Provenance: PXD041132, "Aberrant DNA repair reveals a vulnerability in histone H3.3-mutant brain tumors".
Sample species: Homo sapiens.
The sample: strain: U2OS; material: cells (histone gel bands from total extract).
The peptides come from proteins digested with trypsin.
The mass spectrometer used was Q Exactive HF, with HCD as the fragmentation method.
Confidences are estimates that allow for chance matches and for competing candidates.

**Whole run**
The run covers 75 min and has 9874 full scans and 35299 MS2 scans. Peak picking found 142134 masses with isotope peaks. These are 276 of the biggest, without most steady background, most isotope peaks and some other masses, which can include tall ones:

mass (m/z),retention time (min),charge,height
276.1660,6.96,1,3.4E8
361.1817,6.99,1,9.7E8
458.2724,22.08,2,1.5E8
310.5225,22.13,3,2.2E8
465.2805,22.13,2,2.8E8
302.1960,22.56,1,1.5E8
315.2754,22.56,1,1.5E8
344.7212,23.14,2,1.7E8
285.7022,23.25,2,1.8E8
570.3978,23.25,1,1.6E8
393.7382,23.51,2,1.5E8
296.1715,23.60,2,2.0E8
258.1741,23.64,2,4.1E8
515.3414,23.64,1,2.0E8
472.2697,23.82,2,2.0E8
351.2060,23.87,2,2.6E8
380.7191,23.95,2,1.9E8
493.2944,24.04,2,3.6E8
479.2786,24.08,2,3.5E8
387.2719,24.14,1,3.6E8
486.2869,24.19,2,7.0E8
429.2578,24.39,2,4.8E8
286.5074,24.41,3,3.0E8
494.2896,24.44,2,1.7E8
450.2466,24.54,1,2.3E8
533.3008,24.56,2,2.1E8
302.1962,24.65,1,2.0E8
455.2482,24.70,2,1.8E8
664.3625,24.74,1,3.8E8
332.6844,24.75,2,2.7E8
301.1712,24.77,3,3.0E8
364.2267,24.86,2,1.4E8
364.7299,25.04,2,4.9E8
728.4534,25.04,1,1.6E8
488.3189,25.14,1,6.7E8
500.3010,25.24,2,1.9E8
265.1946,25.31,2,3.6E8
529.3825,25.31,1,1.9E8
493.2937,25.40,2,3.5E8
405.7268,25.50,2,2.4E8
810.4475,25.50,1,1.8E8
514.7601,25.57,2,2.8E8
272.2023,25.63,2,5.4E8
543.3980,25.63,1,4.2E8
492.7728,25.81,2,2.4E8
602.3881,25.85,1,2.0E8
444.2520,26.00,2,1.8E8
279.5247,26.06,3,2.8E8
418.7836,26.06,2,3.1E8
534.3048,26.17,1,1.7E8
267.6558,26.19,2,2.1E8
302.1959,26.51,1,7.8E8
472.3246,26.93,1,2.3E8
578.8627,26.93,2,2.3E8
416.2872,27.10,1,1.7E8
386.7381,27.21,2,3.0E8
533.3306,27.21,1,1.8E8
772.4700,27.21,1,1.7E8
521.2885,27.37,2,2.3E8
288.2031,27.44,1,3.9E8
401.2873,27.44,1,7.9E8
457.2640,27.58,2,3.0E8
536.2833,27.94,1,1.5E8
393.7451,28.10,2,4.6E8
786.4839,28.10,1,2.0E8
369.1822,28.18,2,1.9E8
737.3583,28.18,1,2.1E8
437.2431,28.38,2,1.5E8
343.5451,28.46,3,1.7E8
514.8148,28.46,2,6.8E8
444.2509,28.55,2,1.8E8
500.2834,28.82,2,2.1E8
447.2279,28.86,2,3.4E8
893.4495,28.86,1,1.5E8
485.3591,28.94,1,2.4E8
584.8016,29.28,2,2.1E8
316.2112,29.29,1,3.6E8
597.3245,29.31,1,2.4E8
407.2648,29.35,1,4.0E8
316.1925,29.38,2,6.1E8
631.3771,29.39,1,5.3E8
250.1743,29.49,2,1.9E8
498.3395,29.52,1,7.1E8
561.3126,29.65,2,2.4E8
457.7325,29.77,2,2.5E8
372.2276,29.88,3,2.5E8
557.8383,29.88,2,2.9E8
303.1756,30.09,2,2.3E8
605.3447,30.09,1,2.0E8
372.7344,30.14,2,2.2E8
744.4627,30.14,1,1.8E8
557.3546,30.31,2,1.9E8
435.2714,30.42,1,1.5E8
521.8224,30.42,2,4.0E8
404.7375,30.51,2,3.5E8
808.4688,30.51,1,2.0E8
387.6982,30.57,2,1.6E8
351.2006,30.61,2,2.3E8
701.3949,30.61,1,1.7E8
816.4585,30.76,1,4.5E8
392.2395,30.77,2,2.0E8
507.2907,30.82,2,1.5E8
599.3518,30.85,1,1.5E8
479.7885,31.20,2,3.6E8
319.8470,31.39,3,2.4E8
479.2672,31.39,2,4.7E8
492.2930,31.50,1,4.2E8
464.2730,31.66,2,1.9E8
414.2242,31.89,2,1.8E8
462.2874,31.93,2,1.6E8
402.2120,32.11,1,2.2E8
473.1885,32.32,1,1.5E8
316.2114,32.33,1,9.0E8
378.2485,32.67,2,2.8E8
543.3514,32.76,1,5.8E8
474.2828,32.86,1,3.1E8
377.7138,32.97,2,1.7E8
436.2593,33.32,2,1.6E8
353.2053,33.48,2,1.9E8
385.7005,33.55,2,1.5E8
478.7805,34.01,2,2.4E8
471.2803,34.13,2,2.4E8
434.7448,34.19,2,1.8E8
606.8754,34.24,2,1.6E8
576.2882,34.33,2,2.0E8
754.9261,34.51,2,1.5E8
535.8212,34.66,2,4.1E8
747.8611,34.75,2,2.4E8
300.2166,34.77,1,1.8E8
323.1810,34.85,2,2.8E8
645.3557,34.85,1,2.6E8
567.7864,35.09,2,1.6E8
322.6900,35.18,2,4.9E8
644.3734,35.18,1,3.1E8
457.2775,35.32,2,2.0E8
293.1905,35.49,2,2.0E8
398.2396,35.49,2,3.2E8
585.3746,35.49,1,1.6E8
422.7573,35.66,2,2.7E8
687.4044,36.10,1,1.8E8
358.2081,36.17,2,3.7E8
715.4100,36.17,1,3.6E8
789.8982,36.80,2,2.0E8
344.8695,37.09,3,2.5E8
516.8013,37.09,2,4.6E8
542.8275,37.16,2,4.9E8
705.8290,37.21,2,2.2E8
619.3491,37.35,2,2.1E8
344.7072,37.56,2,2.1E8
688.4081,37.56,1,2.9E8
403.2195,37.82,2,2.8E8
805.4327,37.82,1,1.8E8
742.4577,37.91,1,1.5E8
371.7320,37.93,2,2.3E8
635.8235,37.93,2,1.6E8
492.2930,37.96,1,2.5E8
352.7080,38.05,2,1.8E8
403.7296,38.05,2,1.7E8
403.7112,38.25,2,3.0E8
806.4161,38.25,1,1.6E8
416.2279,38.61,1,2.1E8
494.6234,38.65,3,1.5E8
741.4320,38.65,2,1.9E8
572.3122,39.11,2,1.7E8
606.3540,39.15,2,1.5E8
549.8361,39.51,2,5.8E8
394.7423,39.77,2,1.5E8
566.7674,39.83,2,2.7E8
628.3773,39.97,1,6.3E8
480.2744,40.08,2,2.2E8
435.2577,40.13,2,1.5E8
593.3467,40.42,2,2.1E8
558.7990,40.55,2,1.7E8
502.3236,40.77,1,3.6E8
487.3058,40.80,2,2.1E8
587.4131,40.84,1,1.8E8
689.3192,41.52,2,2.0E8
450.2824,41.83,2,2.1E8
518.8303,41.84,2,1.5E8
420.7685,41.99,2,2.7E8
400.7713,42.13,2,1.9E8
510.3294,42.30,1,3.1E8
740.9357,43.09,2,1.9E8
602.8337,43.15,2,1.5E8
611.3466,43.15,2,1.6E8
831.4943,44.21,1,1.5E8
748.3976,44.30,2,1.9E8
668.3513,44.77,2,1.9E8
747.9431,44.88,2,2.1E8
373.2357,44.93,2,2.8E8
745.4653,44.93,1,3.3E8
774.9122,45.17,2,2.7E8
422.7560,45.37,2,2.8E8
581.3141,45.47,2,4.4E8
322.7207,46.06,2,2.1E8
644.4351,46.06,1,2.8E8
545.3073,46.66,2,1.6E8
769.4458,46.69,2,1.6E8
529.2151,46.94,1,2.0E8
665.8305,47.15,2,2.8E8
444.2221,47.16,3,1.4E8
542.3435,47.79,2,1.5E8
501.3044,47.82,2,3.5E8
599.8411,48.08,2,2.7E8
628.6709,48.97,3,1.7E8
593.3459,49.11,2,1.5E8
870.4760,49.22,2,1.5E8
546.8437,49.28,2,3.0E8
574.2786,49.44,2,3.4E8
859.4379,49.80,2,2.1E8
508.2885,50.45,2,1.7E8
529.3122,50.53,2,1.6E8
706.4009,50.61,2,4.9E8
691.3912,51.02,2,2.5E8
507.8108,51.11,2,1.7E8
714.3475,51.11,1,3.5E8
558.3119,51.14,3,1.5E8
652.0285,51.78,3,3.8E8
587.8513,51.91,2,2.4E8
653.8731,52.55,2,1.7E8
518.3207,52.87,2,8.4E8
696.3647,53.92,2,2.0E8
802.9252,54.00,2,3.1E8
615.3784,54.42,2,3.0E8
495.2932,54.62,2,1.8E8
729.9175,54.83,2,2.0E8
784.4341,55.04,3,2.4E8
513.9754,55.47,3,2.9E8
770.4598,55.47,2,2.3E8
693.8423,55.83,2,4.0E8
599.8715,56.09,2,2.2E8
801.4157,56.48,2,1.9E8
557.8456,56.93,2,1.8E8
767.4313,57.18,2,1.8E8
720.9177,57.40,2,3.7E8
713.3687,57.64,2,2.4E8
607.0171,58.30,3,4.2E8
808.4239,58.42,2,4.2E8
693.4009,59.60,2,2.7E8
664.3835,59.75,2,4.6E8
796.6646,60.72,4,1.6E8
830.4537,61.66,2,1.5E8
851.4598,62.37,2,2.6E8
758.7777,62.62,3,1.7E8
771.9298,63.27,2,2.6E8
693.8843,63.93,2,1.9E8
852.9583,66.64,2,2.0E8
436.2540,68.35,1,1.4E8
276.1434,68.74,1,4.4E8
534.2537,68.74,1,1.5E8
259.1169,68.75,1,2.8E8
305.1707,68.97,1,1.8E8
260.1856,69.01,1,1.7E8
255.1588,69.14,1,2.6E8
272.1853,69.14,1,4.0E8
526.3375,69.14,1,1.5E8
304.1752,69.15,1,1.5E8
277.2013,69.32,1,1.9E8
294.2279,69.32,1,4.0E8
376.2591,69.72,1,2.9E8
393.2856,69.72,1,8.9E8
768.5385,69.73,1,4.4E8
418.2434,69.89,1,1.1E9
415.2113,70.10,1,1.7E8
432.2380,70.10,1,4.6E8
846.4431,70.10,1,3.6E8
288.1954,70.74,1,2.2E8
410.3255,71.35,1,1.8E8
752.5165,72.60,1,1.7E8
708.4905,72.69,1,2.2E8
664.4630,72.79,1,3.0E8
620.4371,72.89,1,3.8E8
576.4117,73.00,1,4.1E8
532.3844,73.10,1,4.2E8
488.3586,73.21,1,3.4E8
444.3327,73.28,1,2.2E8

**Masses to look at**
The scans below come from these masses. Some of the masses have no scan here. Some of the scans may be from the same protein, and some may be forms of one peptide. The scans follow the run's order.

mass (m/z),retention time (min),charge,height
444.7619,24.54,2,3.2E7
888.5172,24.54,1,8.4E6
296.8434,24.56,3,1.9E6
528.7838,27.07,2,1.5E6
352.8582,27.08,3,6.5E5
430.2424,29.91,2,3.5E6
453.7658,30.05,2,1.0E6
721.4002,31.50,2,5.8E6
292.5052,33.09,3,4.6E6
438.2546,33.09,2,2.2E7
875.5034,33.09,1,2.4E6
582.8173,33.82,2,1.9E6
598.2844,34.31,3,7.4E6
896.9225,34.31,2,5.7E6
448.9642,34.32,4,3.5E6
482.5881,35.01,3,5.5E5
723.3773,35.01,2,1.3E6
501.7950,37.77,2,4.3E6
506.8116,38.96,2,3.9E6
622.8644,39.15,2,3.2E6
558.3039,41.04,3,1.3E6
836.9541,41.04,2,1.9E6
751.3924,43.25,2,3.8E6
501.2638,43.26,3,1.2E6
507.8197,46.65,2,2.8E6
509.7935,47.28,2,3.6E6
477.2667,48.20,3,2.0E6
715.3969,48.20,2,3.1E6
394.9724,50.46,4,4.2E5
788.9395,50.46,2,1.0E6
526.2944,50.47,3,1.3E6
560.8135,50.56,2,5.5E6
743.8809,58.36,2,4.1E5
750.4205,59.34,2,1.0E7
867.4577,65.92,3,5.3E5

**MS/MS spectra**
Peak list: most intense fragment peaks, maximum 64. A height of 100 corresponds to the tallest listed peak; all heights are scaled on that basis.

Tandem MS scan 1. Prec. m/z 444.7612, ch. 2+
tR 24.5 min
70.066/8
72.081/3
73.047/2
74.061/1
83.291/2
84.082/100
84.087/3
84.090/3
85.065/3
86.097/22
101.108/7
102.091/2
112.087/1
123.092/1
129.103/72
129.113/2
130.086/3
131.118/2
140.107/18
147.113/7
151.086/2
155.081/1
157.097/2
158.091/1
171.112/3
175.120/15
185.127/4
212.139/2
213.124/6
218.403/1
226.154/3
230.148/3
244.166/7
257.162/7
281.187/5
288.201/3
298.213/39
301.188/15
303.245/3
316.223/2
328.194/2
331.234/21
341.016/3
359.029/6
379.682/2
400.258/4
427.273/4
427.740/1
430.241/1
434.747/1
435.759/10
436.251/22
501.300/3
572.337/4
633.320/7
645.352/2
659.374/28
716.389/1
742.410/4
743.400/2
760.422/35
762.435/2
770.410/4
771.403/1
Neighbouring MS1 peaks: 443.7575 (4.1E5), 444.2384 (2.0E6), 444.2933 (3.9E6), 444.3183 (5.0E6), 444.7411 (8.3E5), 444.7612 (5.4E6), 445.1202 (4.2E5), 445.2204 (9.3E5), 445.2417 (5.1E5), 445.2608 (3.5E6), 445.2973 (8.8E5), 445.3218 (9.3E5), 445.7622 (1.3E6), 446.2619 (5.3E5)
Suggested sequence: KTSATVGPK [confident, 99%]
Annotation:
84.082	imm(K-NH3)
129.103	y1-H2O
760.422	y8
659.374	y7
436.251	precursor-NH3^2+
301.188	y3
435.759	precursor-H2O^2+
70.066	imm(P)
244.166	y2
147.113	y1
101.108	a1
213.124	b2-NH3
742.410	b8
400.258	y4
572.337	y6
501.300	y5
72.081	imm(V)
230.148	b2
130.086	y1-NH3
226.154	y2-H2O
212.139	b2-H2O
645.352	b7
743.400	y8-NH3
74.061	imm(T)

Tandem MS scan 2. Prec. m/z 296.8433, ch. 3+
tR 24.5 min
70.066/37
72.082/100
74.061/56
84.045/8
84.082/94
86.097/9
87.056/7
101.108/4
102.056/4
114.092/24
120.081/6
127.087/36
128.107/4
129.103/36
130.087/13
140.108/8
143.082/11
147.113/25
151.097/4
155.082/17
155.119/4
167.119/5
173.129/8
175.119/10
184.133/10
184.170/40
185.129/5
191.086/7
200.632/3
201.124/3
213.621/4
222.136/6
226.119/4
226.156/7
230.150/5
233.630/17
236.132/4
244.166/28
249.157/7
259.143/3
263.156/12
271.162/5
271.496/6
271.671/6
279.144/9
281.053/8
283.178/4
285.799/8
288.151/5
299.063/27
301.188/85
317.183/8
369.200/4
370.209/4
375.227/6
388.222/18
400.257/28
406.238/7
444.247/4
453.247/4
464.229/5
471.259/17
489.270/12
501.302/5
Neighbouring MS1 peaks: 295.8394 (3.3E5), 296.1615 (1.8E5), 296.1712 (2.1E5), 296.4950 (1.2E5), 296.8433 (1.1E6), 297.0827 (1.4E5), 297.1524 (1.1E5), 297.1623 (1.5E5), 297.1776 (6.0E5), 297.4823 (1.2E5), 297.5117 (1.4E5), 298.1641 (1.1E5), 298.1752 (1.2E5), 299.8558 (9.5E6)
The same neutral mass as scan 1, at another charge and at about the same time. The peaks in common include scan 1's b2, y1, y2, y3, y4 and y5.
Suggested sequence: KTSATVGPK [confident, 99%]
Annotation:
72.082	imm(V)
84.082	imm(K-NH3)
301.188	y3
74.061	y1^2+
70.066	imm(P)
129.103	y1-H2O
127.087	int(GP-CO)
400.257	y4
244.166	y2
147.113	y1
388.222	b4
155.082	int(GP)
471.259	b5-H2O
130.087	y1-NH3
489.270	b5
173.129	int(TV-CO)
317.183	b3
226.156	y2-H2O
230.150	b2
501.302	y5
236.132	b5-H2O^2+
101.108	a1
370.209	b4-H2O
151.097	y3^2+
283.178	y3-H2O
201.124	int(TV)
200.632	y4^2+

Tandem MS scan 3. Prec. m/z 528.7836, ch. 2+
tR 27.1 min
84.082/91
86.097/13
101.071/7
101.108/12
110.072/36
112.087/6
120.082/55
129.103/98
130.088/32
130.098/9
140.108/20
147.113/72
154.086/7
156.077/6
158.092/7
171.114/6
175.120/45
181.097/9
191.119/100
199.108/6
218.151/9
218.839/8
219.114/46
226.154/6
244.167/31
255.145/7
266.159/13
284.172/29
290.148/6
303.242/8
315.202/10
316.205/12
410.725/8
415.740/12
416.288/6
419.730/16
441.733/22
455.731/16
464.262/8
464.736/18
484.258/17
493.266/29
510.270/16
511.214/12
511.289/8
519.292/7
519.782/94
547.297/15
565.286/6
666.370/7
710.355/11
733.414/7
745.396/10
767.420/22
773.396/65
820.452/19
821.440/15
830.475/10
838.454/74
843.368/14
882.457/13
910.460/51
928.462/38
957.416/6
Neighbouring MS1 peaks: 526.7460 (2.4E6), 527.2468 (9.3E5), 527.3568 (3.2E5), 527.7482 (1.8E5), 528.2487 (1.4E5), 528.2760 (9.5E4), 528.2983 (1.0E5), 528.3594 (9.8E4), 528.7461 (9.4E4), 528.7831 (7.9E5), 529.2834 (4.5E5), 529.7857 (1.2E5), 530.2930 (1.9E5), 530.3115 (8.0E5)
Suggested sequence: AFATRPEHK [confident, 99%]
Annotation:
191.119	a2
129.103	y1-H2O
519.782	precursor-H2O^2+
84.082	imm(K-NH3)
838.454	y7
147.113	y1
773.396	b7
120.082	imm(F)
910.460	b8
219.114	b2
110.072	imm(H)
130.088	y1-NH3
493.266	y8^2+
284.172	y2
767.420	y6
820.452	y7-H2O
484.258	y8-H2O^2+
455.731	b8^2+
510.270	y4
419.730	y7^2+
547.297	b5
882.457	a8
101.108	imm(K)
745.396	a7
410.725	y7-H2O^2+
666.370	y5
290.148	b3
112.087	imm(R-NH3)

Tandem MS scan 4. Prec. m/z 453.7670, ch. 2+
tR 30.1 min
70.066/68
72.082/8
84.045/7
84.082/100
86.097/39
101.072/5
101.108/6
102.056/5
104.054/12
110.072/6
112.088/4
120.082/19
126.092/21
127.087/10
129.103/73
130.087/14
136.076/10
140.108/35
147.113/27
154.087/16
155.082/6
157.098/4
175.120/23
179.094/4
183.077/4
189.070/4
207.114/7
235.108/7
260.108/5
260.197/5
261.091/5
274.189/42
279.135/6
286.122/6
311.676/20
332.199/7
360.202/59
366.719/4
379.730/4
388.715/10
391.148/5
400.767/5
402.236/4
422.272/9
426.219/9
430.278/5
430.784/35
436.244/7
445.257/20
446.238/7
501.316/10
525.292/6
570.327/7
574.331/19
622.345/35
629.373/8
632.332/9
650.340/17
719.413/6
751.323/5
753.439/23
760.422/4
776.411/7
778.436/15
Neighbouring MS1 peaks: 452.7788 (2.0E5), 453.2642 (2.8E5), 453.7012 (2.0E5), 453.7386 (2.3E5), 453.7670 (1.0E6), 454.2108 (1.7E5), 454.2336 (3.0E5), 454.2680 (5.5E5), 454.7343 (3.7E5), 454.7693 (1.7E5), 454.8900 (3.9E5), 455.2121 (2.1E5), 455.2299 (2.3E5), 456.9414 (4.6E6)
Suggested sequence: KKMQMLK [probable, 90%]
Annotation:
84.082	imm(K-NH3)
129.103	y1-H2O
86.097	imm(L/I)
147.113	y1
445.257	precursor-NH3^2+
650.340	y5
778.436	y6
130.087	y1-NH3
104.054	imm(M)
84.045	imm(Q-NH3)
101.108	a1
101.072	imm(Q)
260.197	y2
760.422	b6

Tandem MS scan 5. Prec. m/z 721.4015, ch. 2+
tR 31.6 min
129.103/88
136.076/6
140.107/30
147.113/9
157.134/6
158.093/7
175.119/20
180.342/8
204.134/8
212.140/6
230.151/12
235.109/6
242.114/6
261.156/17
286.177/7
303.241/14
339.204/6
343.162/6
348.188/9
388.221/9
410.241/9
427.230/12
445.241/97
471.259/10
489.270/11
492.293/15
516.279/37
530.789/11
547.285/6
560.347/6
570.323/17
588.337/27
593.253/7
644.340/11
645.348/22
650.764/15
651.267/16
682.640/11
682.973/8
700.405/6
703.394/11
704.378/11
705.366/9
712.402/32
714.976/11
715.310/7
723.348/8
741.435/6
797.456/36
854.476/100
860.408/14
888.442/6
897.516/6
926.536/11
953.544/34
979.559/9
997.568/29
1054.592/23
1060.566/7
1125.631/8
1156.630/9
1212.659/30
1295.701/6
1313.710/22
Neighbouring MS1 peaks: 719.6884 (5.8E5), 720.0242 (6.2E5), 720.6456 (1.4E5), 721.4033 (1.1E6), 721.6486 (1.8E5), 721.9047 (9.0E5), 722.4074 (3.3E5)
Relative to scan 2, the neutral mass is about 553.28 Da heavier. The peaks in common include scan 2's b2, b4, b5 and y1. Shifted by that mass: that scan's y2 to 797.456 (y8 here), y3 to 854.476 (y9 here), y4 to 953.544 (y10 here), y5 to 1054.592 (y11 here).
Suggested sequence: KTSATVGPK[Propionyl]APSGGK [probable, 90%]
Annotation:
854.476	y9
445.241	y5
129.103	y1-H2O
516.279	y6
797.456	y8
953.544	y10
712.402	precursor-H2O^2+
1212.659	y13
997.568	b10
588.337	b6
1054.592	y11
1313.710	y14
570.323	b6-H2O
261.156	y3
230.151	b2
427.230	y5-H2O
489.270	b5
926.536	b9
471.259	b5-H2O
388.221	b4
410.241	int(GPK[Propionyl]A)
979.559	b10-H2O
348.188	y4
147.113	y1
204.134	y2
1125.631	y12
242.114	int(PSG)
212.140	b2-H2O
1295.701	b14
339.204	int(GPK[Propionyl])
700.405	y7

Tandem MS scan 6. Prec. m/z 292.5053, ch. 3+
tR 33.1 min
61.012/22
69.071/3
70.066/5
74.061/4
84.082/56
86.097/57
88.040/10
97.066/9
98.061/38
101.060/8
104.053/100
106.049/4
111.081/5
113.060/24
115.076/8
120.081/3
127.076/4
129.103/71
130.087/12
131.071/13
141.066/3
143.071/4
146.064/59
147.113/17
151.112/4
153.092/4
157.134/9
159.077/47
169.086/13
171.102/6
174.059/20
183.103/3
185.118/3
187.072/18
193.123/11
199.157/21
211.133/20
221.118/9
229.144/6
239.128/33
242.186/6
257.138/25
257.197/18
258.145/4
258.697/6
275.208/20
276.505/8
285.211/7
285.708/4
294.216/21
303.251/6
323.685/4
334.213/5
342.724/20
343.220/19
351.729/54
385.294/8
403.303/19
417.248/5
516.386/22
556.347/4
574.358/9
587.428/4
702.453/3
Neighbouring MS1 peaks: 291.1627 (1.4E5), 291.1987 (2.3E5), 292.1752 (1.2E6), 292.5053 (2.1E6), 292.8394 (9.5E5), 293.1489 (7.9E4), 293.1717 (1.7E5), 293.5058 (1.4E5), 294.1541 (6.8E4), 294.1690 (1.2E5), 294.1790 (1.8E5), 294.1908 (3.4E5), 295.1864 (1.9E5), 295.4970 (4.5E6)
Suggested sequence: [Acetyl]-MDAIKKK [confident, 99%]
Annotation:
104.053	imm(M)
129.103	y1-H2O
146.064	a1
86.097	imm(L/I)
84.082	imm(K-NH3)
351.729	y6^2+
159.077	int(DA-CO)
516.386	y4
294.216	y5^2+
342.724	y6-H2O^2+
174.059	b1
275.208	y2
403.303	y3
343.220	y6-NH3^2+
187.072	int(DA)
257.197	y2-H2O
147.113	y1
130.087	y1-NH3
88.040	imm(D)
385.294	y3-H2O
242.186	int(IK)
258.697	y4^2+
587.428	y5
74.061	y1^2+
702.453	y6

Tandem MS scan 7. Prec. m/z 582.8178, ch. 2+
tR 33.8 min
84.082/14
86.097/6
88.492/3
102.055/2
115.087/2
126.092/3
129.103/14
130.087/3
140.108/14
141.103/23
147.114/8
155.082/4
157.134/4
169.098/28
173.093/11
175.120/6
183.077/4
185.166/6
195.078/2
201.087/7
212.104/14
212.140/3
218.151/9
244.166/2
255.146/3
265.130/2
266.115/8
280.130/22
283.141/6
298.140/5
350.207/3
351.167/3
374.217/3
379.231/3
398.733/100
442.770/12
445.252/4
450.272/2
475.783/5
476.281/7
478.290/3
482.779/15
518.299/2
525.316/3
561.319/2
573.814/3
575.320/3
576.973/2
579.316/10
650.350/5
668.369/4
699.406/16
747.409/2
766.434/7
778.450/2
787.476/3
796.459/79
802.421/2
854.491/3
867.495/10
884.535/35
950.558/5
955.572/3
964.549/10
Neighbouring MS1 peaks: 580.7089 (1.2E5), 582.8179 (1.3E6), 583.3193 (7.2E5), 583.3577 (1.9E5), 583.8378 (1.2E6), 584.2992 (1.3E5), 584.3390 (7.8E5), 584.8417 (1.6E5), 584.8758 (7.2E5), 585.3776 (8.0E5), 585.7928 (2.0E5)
Suggested sequence: EAPAPPK[Propionyl]AEAK [probable, 90%]
Annotation:
398.733	y7^2+
796.459	y7
169.098	int(AP)
141.103	int(AP-CO)
280.130	b3-H2O
699.406	y6
482.779	y9^2+
84.082	imm(K-NH3)
129.103	y1-H2O
173.093	a2
867.495	y8
579.316	int(PPK[Propionyl]AE)
964.549	y9
218.151	y2
147.114	y1
201.087	b2
298.140	b3
650.350	int(PPK[Propionyl]AEA)
183.077	b2-H2O
130.087	y1-NH3
573.814	precursor-H2O^2+
351.167	b4-H2O
350.207	y6^2+
518.299	y10^2+
747.409	b7
778.450	y7-H2O
450.272	int(APPK[Propionyl])
102.055	a1

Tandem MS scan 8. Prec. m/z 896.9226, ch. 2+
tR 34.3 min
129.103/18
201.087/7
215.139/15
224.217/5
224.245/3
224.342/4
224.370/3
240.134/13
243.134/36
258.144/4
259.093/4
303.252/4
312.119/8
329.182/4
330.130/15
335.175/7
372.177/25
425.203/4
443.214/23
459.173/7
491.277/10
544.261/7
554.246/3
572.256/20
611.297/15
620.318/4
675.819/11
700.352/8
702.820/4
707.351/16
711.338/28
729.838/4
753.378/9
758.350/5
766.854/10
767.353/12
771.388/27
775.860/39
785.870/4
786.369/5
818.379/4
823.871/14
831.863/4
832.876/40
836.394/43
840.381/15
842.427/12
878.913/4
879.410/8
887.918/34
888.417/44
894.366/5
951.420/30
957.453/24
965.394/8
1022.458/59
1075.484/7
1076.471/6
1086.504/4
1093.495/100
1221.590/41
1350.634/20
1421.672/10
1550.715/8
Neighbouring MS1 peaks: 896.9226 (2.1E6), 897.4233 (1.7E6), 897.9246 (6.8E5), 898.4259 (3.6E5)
Suggested sequence: LEEAEKAADESERGMK [confident, 99%]
Annotation:
1093.495	y10
1022.458	y9
888.417	precursor-NH3^2+
836.394	y7
1221.590	y11
775.860	y14^2+
243.134	b2
887.918	precursor-H2O^2+
951.420	y8
711.338	y13^2+
771.388	b7
372.177	b3
957.453	b9
443.214	b4
1350.634	y12
572.256	b5
129.103	y1-H2O
707.351	y6
215.139	a2
611.297	y11^2+
330.130	int(EEA)
840.381	y15^2+
823.871	b15^2+
240.134	int(EK-H2O)
767.353	y14-NH3^2+
842.427	b8
675.819	y12^2+
491.277	y4
766.854	y14-H2O^2+
1421.672	y13
753.378	b7-H2O
1550.715	y14
700.352	b6
312.119	int(EEA-H2O)
201.087	int(EA)
335.175	y3
544.261	a5
1075.484	y10-H2O
459.173	int(EEAE)
1076.471	y10-NH3
758.350	b14^2+
818.379	y7-H2O
329.182	int(AEK)
620.318	y5
258.144	int(EK)
729.838	b13^2+
1086.504	b10
259.093	int(EE)
702.820	y13-NH3^2+
831.863	y15-NH3^2+
425.203	b4-H2O
554.246	b5-H2O

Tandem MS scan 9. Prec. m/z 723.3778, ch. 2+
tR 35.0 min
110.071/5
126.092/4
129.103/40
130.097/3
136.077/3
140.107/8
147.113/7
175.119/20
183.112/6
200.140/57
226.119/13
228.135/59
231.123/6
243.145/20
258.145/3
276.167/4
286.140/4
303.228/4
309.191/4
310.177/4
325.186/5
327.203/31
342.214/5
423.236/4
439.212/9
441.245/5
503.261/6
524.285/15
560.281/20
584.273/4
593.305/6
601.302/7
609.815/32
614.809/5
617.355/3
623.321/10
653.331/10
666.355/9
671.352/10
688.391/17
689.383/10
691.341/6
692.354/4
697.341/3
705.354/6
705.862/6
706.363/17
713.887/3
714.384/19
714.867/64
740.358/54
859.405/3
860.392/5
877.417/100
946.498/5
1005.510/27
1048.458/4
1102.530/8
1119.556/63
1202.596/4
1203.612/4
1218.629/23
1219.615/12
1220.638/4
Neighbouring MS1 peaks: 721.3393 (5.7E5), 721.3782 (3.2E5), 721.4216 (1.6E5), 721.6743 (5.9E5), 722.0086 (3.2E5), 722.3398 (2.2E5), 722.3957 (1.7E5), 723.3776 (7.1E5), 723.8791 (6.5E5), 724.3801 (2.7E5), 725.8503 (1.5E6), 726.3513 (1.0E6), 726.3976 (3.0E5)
Suggested sequence: NLVNKHSETFTR [confident, 99%]
Annotation:
877.417	y7
714.867	precursor-NH3^2+
1119.556	y9
228.135	b2
200.140	a2
740.358	y6
609.815	y10^2+
327.203	b3
1005.510	y8
1218.629	y10
560.281	y9^2+
175.119	y1
243.145	int(NK)
688.391	b6-H2O
524.285	y4
653.331	y5
439.212	y7^2+
666.355	y11^2+
1102.530	y9-NH3
601.302	y10-NH3^2+
503.261	y8^2+
441.245	b4
110.071	imm(H)
860.392	y7-NH3
342.214	int(VNK)
310.177	b3-NH3
309.191	b3-H2O
423.236	y3
276.167	y2
859.405	y7-H2O

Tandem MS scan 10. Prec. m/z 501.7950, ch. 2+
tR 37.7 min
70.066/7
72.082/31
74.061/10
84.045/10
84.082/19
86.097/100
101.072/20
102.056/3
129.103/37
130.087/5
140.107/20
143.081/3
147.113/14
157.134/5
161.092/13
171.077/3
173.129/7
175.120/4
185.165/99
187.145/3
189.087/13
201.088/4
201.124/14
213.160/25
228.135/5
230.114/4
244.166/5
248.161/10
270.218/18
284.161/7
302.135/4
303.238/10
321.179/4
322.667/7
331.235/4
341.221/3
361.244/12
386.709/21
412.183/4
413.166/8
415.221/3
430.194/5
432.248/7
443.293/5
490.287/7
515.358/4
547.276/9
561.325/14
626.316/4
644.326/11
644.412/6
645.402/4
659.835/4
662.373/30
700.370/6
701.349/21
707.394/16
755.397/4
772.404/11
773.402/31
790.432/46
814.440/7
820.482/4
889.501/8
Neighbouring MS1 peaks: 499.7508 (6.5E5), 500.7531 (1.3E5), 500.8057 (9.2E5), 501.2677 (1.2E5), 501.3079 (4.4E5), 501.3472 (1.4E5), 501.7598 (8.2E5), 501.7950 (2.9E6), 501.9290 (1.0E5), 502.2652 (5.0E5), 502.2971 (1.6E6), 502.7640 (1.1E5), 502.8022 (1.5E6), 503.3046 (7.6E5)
Suggested sequence: LVQTAELTK [confident, 99%]
Annotation:
86.097	imm(L/I)
185.165	a2
790.432	y7
129.103	y1-H2O
72.082	imm(V)
773.402	y7-NH3
662.373	y6
213.160	b2
101.072	imm(Q)
84.082	imm(K-NH3)
561.325	y5
147.113	y1
361.244	y3
74.061	imm(T)
248.161	y2
84.045	imm(E-H2O)
889.501	y8
490.287	y4
228.135	int(VQ)
430.194	int(QTAE)
130.087	y1-NH3
230.114	int(QT)
302.135	int(TAE)
201.088	int(AE)
341.221	b3
102.056	imm(E)
415.221	int(TAEL)

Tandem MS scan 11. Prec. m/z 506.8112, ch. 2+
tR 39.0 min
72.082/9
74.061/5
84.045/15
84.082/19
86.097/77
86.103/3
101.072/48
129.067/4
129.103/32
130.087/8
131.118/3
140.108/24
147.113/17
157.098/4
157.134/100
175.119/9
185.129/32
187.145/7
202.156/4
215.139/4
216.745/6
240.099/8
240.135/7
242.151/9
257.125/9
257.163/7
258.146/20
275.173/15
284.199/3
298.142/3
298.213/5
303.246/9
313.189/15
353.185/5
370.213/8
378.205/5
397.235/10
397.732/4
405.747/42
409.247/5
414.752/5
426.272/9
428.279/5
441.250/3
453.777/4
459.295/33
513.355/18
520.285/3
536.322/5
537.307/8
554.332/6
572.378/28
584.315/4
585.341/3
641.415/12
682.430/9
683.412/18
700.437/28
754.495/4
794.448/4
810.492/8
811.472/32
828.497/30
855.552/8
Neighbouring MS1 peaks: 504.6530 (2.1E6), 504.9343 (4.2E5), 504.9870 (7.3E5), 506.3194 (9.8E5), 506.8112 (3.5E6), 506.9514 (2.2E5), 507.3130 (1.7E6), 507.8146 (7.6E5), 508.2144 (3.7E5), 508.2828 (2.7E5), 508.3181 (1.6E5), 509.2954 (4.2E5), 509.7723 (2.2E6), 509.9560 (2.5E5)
Suggested sequence: ALQQLK[Propionyl]QK [probable, 90%]
Annotation:
157.134	a2
86.097	imm(L/I)
101.072	imm(Q)
459.295	y3
129.103	y1-H2O
185.129	b2
811.472	y6-NH3
828.497	y6
700.437	y5
572.378	y4
258.146	y2-NH3
84.082	imm(K-NH3)
683.412	y5-NH3
147.113	y1
275.173	y2
84.045	imm(Q-NH3)
313.189	b3
257.125	int(QQ)
242.151	int(LQ)
426.272	int(QLK[Propionyl])
537.307	b5-NH3
130.087	y1-NH3
257.163	y2-H2O
554.332	b5
536.322	b5-H2O
414.752	y6^2+
298.213	int(LK[Propionyl])
441.250	b4

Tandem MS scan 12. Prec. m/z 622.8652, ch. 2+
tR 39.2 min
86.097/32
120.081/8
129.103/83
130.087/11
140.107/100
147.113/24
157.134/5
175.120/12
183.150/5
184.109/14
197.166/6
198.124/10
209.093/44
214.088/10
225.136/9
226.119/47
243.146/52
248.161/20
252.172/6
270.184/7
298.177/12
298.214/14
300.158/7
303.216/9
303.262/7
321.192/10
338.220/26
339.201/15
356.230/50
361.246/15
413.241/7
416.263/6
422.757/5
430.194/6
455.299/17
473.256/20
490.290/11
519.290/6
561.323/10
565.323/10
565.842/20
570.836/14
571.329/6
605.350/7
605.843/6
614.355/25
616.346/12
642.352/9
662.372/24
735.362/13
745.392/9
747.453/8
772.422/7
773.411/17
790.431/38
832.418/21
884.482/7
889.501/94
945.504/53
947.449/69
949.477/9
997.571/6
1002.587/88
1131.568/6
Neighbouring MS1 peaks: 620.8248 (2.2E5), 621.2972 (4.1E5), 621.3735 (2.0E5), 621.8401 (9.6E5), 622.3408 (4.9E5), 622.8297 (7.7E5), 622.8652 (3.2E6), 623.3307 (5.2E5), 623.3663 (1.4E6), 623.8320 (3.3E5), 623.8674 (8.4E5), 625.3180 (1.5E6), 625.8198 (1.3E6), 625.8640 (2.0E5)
Compared with scan 10, this peptide measures about 242.14 Da heavier. Recurring here: that scan's y1, y2, y3, y4, y5, y6, y7 and y8. Shifted by that mass: that scan's b2 to 455.299 (b4 here).
Suggested sequence: NKLVQTAELTK [confident, 99%]
Annotation:
889.501	y8
1002.587	y9
129.103	y1-H2O
243.146	b2
356.230	b3
226.119	b2-NH3
790.431	y7
86.097	imm(L/I)
338.220	b3-H2O
614.355	precursor-NH3^2+
147.113	y1
662.372	y6
565.842	y10^2+
248.161	y2
773.411	y7-NH3
455.299	b4
339.201	b3-NH3
361.246	y3
130.087	y1-NH3
490.290	y4
561.323	y5
225.136	b2-H2O
884.482	b8
772.422	y7-H2O
997.571	b9
430.194	int(QTAE)

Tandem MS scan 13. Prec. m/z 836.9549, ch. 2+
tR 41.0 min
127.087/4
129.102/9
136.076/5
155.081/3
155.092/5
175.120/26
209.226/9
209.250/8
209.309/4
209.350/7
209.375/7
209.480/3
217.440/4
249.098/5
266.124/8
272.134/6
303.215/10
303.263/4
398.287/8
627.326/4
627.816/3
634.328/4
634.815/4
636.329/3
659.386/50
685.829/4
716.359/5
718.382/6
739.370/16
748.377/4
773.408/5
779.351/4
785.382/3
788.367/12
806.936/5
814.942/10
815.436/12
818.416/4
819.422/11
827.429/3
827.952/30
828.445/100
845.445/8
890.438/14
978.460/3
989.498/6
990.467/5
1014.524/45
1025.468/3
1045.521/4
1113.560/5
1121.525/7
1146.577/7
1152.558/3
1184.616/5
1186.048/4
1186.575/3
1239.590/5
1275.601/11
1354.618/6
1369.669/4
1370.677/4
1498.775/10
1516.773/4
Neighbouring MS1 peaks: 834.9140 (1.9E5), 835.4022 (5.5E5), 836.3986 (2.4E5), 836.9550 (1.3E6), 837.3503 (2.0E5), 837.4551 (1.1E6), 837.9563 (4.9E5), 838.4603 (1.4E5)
Suggested sequence: KLRETAEADVASLNR [confident, 99%]
Annotation:
828.445	b7
659.386	y6
1014.524	b9
827.952	precursor-H2O^2+
175.120	y1
1275.601	y12
1498.775	b14
845.445	y8
398.287	b3
1146.577	y11
272.134	y2-NH3
716.359	y13^2+
1184.616	b11
1045.521	y10
627.326	b12-H2O^2+
627.816	b12-NH3^2+
827.429	y8-H2O
636.329	b12^2+

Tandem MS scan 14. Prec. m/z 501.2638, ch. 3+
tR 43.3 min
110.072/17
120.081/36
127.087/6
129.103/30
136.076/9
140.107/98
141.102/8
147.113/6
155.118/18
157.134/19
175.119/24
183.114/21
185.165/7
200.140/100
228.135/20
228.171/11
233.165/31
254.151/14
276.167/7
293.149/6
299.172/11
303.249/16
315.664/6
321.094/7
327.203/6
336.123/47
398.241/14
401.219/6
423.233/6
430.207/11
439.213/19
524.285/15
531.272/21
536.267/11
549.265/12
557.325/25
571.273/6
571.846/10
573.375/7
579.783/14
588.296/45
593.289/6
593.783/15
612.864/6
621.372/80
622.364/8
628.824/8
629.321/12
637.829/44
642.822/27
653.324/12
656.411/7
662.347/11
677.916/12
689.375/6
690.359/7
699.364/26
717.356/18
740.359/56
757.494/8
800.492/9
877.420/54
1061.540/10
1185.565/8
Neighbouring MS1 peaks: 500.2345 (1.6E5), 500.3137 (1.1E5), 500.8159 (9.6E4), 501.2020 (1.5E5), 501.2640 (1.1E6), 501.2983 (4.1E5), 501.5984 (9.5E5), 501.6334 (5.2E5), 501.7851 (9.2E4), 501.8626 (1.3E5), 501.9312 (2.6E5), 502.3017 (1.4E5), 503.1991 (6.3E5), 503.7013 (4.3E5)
Relative to scan 9, the neutral mass is about 56.03 Da heavier. Shared peaks include scan 9's y1, y2, y3, y4, y5, y6, y7 and y7^2+. Shifted by that mass, divided by the ion's charge: scan 9's y8 to 1061.540, y8^2+ to 531.272, y9^2+ to 588.296, y10^2+ to 637.829.
Suggested sequence: NLVNK[Propionyl]HSETFTR [probable, 90%]
Annotation:
200.140	a2
740.359	y6
877.420	y7
588.296	y9^2+
637.829	y10^2+
120.081	imm(F)
175.119	y1
531.272	y8^2+
228.135	b2
439.213	y7^2+
110.072	imm(H)
524.285	y4
579.783	y9-NH3^2+
398.241	int(VNK[Propionyl])
653.324	y5
629.321	y10-NH3^2+
299.172	int(NK[Propionyl])
430.207	y7-H2O^2+
1061.540	y8
628.824	y10-H2O^2+
276.167	y2
423.233	y3
327.203	b3

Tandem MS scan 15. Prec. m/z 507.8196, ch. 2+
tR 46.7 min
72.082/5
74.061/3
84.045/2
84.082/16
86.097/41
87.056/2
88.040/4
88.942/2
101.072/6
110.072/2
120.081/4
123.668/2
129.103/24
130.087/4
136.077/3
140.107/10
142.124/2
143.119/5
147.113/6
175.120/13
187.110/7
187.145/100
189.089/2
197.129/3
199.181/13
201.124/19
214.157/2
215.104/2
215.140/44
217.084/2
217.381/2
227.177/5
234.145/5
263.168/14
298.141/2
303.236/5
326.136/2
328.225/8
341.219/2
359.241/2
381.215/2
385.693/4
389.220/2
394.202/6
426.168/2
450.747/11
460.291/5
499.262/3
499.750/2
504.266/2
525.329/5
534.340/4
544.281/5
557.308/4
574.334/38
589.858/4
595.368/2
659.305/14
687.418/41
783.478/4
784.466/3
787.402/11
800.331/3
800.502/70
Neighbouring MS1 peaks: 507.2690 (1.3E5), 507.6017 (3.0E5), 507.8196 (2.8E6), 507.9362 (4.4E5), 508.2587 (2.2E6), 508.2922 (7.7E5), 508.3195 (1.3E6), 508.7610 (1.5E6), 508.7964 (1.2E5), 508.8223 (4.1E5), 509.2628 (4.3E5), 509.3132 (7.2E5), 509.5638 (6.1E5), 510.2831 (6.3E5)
Suggested sequence: TILLNTK[Propionyl]R [probable, 90%]
Annotation:
187.145	a2
800.502	y6
215.140	b2
86.097	imm(L/I)
687.418	y5
574.334	y4
199.181	int(IL-CO)
175.120	y1
328.225	b3
227.177	int(IL)
460.291	y3
557.308	y4-NH3
783.478	y6-NH3
74.061	a1
197.129	b2-H2O
359.241	y2
341.219	int(LLN)
87.056	imm(N)

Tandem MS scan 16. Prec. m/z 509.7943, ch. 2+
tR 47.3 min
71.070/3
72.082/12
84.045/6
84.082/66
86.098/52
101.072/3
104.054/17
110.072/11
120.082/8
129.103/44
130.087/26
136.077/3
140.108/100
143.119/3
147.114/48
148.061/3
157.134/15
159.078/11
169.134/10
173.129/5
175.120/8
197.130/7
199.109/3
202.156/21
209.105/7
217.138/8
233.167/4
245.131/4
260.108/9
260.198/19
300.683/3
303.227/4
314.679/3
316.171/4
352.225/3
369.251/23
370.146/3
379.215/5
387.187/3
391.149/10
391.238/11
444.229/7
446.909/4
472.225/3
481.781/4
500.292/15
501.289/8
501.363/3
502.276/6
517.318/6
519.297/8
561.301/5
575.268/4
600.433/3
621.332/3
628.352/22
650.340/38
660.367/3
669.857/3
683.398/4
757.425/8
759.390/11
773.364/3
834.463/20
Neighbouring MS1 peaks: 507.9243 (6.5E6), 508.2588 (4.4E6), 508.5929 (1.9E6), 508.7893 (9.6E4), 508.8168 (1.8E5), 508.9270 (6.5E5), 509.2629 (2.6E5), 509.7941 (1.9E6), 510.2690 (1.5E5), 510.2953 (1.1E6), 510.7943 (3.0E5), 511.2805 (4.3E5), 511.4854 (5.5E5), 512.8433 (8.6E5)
Relative to scan 4, this peptide measures about 112.05 Da heavier. Recurring here: scan 4's y1, y2 and y5.
Suggested sequence: K[Propionyl]K[Propionyl]MQMLK [likely, 70%]; or [Propionyl]-KK[Propionyl]MQMLK [unlikely, 20%]
Annotation for the leading candidate:
84.082	imm(K-NH3)
86.098	imm(L/I)
147.114	y1
129.103	y1-H2O
650.340	y5
130.087	y1-NH3
369.251	b2
628.352	b4
834.463	y6
260.198	y2
104.054	imm(M)
157.134	a1
500.292	b3
391.238	y3
759.390	b5
391.149	int(MQM)
260.108	int(MQ)
217.138	int(ML-CO)
519.297	y4
501.289	y4-H2O
444.229	int(K[Propionyl]MQ)
84.045	imm(Q-NH3)
502.276	y4-NH3
575.268	int(K[Propionyl]MQM)
245.131	int(ML)
316.171	int(K[Propionyl]M)
352.225	b2-NH3
101.072	imm(Q)
314.679	b4^2+

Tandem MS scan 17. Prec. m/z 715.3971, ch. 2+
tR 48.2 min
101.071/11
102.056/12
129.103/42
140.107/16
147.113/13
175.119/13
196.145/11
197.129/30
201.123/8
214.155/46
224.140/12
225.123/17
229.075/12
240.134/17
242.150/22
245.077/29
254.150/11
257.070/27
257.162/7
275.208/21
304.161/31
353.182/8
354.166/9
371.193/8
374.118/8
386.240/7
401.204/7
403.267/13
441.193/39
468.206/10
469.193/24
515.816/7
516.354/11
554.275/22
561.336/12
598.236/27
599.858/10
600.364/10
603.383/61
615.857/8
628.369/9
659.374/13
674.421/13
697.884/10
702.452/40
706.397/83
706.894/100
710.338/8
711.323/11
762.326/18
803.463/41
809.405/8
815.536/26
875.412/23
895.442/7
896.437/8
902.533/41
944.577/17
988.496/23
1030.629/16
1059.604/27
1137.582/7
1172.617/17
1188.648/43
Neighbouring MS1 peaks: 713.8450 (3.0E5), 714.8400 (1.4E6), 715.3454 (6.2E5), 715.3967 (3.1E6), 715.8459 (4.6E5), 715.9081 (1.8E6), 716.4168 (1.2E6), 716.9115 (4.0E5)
Suggested sequence: QLEDELVSLQKK [confident, 99%]
Annotation:
706.894	precursor-H2O^2+ iso1
706.397	precursor-H2O^2+
603.383	y5
214.155	a2
1188.648	y10
129.103	y1-H2O
702.452	y6
245.077	int(ED)
598.236	b5-NH3
1059.604	y9
815.536	y7
469.193	b4-NH3
242.150	b2
275.208	y2
944.577	y8
225.123	b2-NH3
147.113	y1
403.267	y3
102.056	imm(E)
224.140	b2-H2O
516.354	y4
101.071	a1
711.323	b6-NH3
468.206	b4-H2O
354.166	b3-NH3
809.405	b7-H2O
353.182	b3-H2O
371.193	b3
710.338	b6-H2O
374.118	int(EDE)
896.437	b8-H2O
201.123	int(SL)
257.162	int(QK)
386.240	y3-NH3
1137.582	b10-H2O

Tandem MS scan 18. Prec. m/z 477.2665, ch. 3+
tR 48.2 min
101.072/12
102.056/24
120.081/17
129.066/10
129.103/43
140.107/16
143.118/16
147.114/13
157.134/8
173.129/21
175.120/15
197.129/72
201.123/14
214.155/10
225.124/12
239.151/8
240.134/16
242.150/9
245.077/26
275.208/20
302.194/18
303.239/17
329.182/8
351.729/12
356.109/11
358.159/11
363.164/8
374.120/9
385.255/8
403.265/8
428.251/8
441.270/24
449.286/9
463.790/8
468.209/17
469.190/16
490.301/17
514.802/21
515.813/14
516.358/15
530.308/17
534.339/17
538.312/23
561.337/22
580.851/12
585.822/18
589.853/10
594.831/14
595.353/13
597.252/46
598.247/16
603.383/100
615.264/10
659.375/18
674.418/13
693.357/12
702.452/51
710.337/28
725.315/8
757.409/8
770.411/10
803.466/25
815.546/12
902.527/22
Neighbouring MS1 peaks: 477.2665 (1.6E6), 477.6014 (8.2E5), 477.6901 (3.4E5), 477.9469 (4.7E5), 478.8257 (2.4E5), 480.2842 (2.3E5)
The same neutral mass as scan 17, at another charge and at about the same time. Recurring here: that scan's b2, y1, y2, y3, y4, y5, y6 and y7.
Suggested sequence: QLEDELVSLQKK [confident, 99%]
Annotation:
603.383	y5
702.452	y6
597.252	b5-H2O
129.103	y1-H2O
710.337	b6-H2O
245.077	int(ED)
102.056	imm(E)
173.129	int(SL-CO)
275.208	y2
585.822	y10-H2O^2+
302.194	y5^2+
530.308	y9^2+
468.209	b4-H2O
598.247	b5-NH3
469.190	b4-NH3
516.358	y4
594.831	y10^2+
201.123	int(SL)
147.114	y1
225.124	b2-NH3
815.546	y7
351.729	y6^2+
101.072	a1
356.109	int(EDE-H2O)
358.159	int(LED)
214.155	a2
615.264	b5
242.150	b2
374.120	int(EDE)
385.255	y3-H2O
329.182	int(SLQ)
403.265	y3
428.251	int(VSLQ)
463.790	y8-H2O^2+

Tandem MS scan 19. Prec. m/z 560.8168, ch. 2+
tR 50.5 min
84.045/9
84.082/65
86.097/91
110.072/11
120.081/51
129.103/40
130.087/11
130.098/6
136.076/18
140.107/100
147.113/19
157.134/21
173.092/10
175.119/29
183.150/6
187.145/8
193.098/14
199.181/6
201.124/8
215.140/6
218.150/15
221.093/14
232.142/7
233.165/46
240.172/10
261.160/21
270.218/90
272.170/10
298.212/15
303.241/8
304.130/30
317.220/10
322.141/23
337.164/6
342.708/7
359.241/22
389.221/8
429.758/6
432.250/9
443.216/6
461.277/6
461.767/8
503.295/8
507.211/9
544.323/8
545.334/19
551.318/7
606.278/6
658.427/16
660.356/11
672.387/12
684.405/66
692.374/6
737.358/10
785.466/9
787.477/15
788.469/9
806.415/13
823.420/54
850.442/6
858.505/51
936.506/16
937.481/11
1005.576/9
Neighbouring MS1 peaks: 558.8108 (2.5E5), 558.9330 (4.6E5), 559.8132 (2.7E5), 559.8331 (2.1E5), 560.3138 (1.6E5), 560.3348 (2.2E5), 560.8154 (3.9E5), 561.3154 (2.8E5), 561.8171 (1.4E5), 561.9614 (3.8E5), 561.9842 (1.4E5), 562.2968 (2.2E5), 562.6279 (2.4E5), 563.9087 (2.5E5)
Suggested sequence: K[Propionyl]LYDIDVAK [probable, 90%]
Annotation:
86.097	imm(L/I)
270.218	a2
84.082	imm(K-NH3)
823.420	y7
129.103	y1-H2O
157.134	a1
147.113	y1
545.334	y5
136.076	imm(Y)
936.506	y8
298.212	b2
218.150	y2
660.356	y6
130.087	y1-NH3
317.220	y3
432.250	y4
507.211	int(YDID)
201.124	y2-NH3
461.277	b3
443.216	int(DIDV)

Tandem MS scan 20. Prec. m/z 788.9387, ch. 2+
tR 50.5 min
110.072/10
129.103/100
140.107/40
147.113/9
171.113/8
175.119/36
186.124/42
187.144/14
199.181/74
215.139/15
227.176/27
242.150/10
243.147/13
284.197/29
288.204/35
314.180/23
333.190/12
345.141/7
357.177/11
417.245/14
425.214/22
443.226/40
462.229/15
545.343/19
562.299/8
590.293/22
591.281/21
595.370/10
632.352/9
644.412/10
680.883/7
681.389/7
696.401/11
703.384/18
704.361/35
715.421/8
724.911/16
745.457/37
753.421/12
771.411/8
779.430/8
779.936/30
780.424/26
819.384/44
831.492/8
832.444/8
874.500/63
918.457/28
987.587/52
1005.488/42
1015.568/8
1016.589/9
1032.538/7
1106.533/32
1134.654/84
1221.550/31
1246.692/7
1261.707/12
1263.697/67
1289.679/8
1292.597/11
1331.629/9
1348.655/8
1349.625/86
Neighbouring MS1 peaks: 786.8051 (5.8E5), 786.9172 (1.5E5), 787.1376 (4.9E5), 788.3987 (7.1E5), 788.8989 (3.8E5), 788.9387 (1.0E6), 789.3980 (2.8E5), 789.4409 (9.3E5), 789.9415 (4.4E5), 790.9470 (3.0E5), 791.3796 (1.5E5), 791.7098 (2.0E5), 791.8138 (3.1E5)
Suggested sequence: AGGKEFLETVKELR [confident, 99%]
Annotation:
1134.654	y9
1263.697	y10
874.500	y7
987.587	y8
186.124	int(GK)
443.226	b5
745.457	y6
175.119	y1
288.204	y2
779.936	precursor-H2O^2+
780.424	precursor-NH3^2+
314.180	b4
425.214	b5-H2O
590.293	b6
545.343	y4
703.384	b7
724.911	y12^2+
417.245	y3
243.147	int(GGK)
753.421	y13^2+
696.401	y11^2+
644.412	y5
632.352	y10^2+
562.299	a6
1289.679	b12
1032.538	b10
Probable second peptide in the scan: ILGADTSVDLEETGR/2 at m/z 788.40, with b2 227.176, b3 284.197, y3 333.190, y4 462.229, y6 704.361, y7 819.384, y8 918.457, y9 1005.488, y10 1106.533, y12 1292.597, y13 1349.625

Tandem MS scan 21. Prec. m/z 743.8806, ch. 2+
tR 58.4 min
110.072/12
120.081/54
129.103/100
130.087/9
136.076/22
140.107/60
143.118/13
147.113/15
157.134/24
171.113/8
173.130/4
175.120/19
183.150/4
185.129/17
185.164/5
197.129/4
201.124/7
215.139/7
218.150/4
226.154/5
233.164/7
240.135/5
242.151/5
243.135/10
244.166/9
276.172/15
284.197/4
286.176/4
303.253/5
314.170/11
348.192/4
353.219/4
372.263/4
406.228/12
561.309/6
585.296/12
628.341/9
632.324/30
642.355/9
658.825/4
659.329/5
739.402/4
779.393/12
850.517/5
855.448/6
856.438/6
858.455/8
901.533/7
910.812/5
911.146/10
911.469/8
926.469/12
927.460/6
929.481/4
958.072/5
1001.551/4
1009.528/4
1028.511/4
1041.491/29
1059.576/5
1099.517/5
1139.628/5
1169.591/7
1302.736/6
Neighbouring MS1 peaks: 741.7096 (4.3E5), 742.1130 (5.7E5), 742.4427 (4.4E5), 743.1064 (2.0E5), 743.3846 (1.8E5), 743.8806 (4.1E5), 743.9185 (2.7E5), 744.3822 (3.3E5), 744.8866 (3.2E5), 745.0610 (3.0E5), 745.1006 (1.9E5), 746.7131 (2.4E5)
Suggested sequence: GLFKDFFPETGTK [confident, 99%]
Annotation:
129.103	y1-H2O
120.081	imm(F)
632.324	y6
1041.491	y9
147.113	y1
143.118	a2
406.228	y4
779.393	y7
926.469	y8
585.296	y10^2+
130.087	y1-NH3
171.113	b2
1169.591	y10
855.448	b7
561.309	b5
659.329	y11^2+ iso1
658.825	y11^2+

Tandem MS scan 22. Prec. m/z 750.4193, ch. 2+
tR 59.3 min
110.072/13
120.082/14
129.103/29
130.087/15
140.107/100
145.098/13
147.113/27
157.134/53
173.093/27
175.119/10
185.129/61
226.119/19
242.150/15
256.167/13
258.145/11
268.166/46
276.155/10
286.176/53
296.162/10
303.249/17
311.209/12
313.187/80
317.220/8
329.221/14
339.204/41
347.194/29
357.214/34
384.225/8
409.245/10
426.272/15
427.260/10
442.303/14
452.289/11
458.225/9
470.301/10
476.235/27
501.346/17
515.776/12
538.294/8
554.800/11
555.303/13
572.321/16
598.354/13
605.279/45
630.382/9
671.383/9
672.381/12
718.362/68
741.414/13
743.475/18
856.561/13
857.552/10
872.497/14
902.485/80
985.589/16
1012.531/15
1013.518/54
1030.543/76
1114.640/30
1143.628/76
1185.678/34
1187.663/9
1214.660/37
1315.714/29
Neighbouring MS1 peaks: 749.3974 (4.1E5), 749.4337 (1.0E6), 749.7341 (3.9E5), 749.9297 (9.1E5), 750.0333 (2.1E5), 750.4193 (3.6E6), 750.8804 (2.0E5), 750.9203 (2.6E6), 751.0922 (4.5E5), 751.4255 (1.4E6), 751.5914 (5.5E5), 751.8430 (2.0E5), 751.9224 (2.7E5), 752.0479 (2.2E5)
Suggested sequence: LATALQK[Propionyl]LEEAEK [probable, 90%]
Annotation:
902.485	y7
313.187	int(QK[Propionyl])
1143.628	y9
1030.543	y8
718.362	y6
185.129	b2
1013.518	y8-NH3
157.134	a2
286.176	b3
268.166	b3-H2O
605.279	y5
339.204	b4-H2O
1214.660	y10
357.214	b4
129.103	y1-H2O
1315.714	y11
347.194	y3
147.113	y1
173.093	int(AT)
476.235	y4
572.321	y9^2+
1012.531	y8-H2O
242.150	int(LQ)
426.272	int(LQK[Propionyl])
130.087	y1-NH3
329.221	a4
442.303	a5
598.354	b6
741.414	precursor-H2O^2+
145.098	int(AT-CO)
515.776	y8^2+
452.289	b5-H2O
258.145	y2-H2O
276.155	y2
470.301	b5
458.225	y4-H2O

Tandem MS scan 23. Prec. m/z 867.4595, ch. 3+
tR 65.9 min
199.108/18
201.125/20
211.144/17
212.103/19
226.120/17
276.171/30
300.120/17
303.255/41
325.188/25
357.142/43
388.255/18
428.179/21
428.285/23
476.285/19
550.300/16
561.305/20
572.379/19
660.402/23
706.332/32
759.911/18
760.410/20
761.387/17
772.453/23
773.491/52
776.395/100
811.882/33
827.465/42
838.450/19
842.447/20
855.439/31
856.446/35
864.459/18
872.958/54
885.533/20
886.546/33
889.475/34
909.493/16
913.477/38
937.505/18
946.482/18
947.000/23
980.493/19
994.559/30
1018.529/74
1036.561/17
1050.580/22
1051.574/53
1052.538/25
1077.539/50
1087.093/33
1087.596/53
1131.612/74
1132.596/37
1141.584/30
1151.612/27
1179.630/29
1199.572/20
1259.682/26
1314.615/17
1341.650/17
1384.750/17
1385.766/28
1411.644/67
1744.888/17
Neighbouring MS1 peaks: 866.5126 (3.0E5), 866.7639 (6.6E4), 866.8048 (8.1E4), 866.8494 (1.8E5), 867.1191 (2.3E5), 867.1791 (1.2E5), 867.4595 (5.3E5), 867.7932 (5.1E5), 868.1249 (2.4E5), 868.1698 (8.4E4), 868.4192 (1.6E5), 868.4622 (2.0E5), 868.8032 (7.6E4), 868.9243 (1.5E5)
Suggested sequence: GLFKDFFPETGTKIELPELFDR picked at isotope +1 [probable, 90%]
Annotation:
776.395	y6
1131.612	y9
1018.529	y8
872.958	y15^2+
1077.539	y18^2+
1132.596	y19-H2O^2+
856.446	b7 iso1
889.475	y7
855.439	b7
1141.584	y19^2+
1259.682	y10
561.305	b5
760.410	y13^2+ iso1
937.505	y16-H2O^2+
864.459	y15-NH3^2+
946.482	y16^2+
759.911	y13^2+
1744.888	y15
550.300	y4

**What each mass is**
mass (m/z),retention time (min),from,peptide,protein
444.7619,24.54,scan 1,KTSATVGPK,H2AX
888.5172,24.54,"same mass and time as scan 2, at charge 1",KTSATVGPK,H2AX
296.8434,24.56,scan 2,KTSATVGPK,H2AX
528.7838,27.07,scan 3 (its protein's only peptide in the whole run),AFATRPEHK,CASP4 (rests on one peptide)
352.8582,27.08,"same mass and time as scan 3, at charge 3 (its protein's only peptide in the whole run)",AFATRPEHK,CASP4 (rests on one peptide)
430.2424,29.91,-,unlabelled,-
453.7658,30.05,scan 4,KKMQMLK,TPM1 (or a close relative)
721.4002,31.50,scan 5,KTSATVGPK[Propionyl]APSGGK,H2AX
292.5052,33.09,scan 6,[Acetyl]-MDAIKKK,TPM1 (or a close relative)
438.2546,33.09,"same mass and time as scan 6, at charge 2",[Acetyl]-MDAIKKK,TPM1 (or a close relative)
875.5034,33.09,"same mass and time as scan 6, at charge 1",[Acetyl]-MDAIKKK,TPM1 (or a close relative)
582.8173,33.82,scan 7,EAPAPPK[Propionyl]AEAK,RPL23A
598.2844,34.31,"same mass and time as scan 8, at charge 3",LEEAEKAADESERGMK,TPM1 (or a close relative)
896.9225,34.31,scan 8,LEEAEKAADESERGMK,TPM1 (or a close relative)
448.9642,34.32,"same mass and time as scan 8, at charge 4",LEEAEKAADESERGMK,TPM1 (or a close relative)
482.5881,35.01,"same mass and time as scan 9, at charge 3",NLVNKHSETFTR,COPS3
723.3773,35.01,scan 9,NLVNKHSETFTR,COPS3
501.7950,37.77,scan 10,LVQTAELTK,GMFB (or a close relative)
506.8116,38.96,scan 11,ALQQLK[Propionyl]QK,TWF2
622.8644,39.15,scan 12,NKLVQTAELTK,GMFB
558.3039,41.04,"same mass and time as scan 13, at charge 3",KLRETAEADVASLNR,a variant or close relative of TPM1
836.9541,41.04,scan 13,KLRETAEADVASLNR,a variant or close relative of TPM1
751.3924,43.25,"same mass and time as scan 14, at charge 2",NLVNK[Propionyl]HSETFTR,COPS3
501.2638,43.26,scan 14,NLVNK[Propionyl]HSETFTR,COPS3
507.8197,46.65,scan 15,TILLNTK[Propionyl]R,IQGAP1
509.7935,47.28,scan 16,K[Propionyl]K[Propionyl]MQMLK (site uncertain),TPM1 (or a close relative)
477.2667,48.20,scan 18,QLEDELVSLQKK,TPM1
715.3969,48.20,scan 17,QLEDELVSLQKK,TPM1
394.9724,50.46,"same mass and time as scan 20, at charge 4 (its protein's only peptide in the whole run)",AGGKEFLETVKELR,MACROH2A2 (rests on one peptide)
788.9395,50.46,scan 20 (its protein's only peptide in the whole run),AGGKEFLETVKELR,MACROH2A2 (rests on one peptide)
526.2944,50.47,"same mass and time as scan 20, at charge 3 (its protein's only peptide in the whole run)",AGGKEFLETVKELR,MACROH2A2 (rests on one peptide)
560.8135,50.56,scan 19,K[Propionyl]LYDIDVAK,RPL23A
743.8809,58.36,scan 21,GLFKDFFPETGTK,YARS2
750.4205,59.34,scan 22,LATALQK[Propionyl]LEEAEK,TPM1 (or a close relative)
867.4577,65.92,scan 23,GLFKDFFPETGTKIELPELFDR picked at isotope +1,YARS2

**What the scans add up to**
- Scans 1, 2 and 5: 2 peptides of Histone H2AX (H2AX, P16104). These scans cover residues 120-134 of its 143 residues.
- Scans 4, 6, 8, 13, 16, 17, 18 and 22: 6 peptides of Tropomyosin alpha-1 chain (TPM1, P09493) or of its close relatives.
- Scans 7 and 19: 2 peptides of Large ribosomal subunit protein uL23 (RPL23A, P62750). These scans cover residues 8-18 and 115-123 of its 156 residues.
- Scans 10 and 12: 2 peptides of Glia maturation factor beta (GMFB, P60983). These scans cover residues 109-119 of its 142 residues. 1 of the peptides could also come from a close relative.
- Scans 21 and 23: 2 peptides of Tyrosine--tRNA ligase, mitochondrial (YARS2, Q9Y2Z4). These scans cover residues 46-67 of its 477 residues.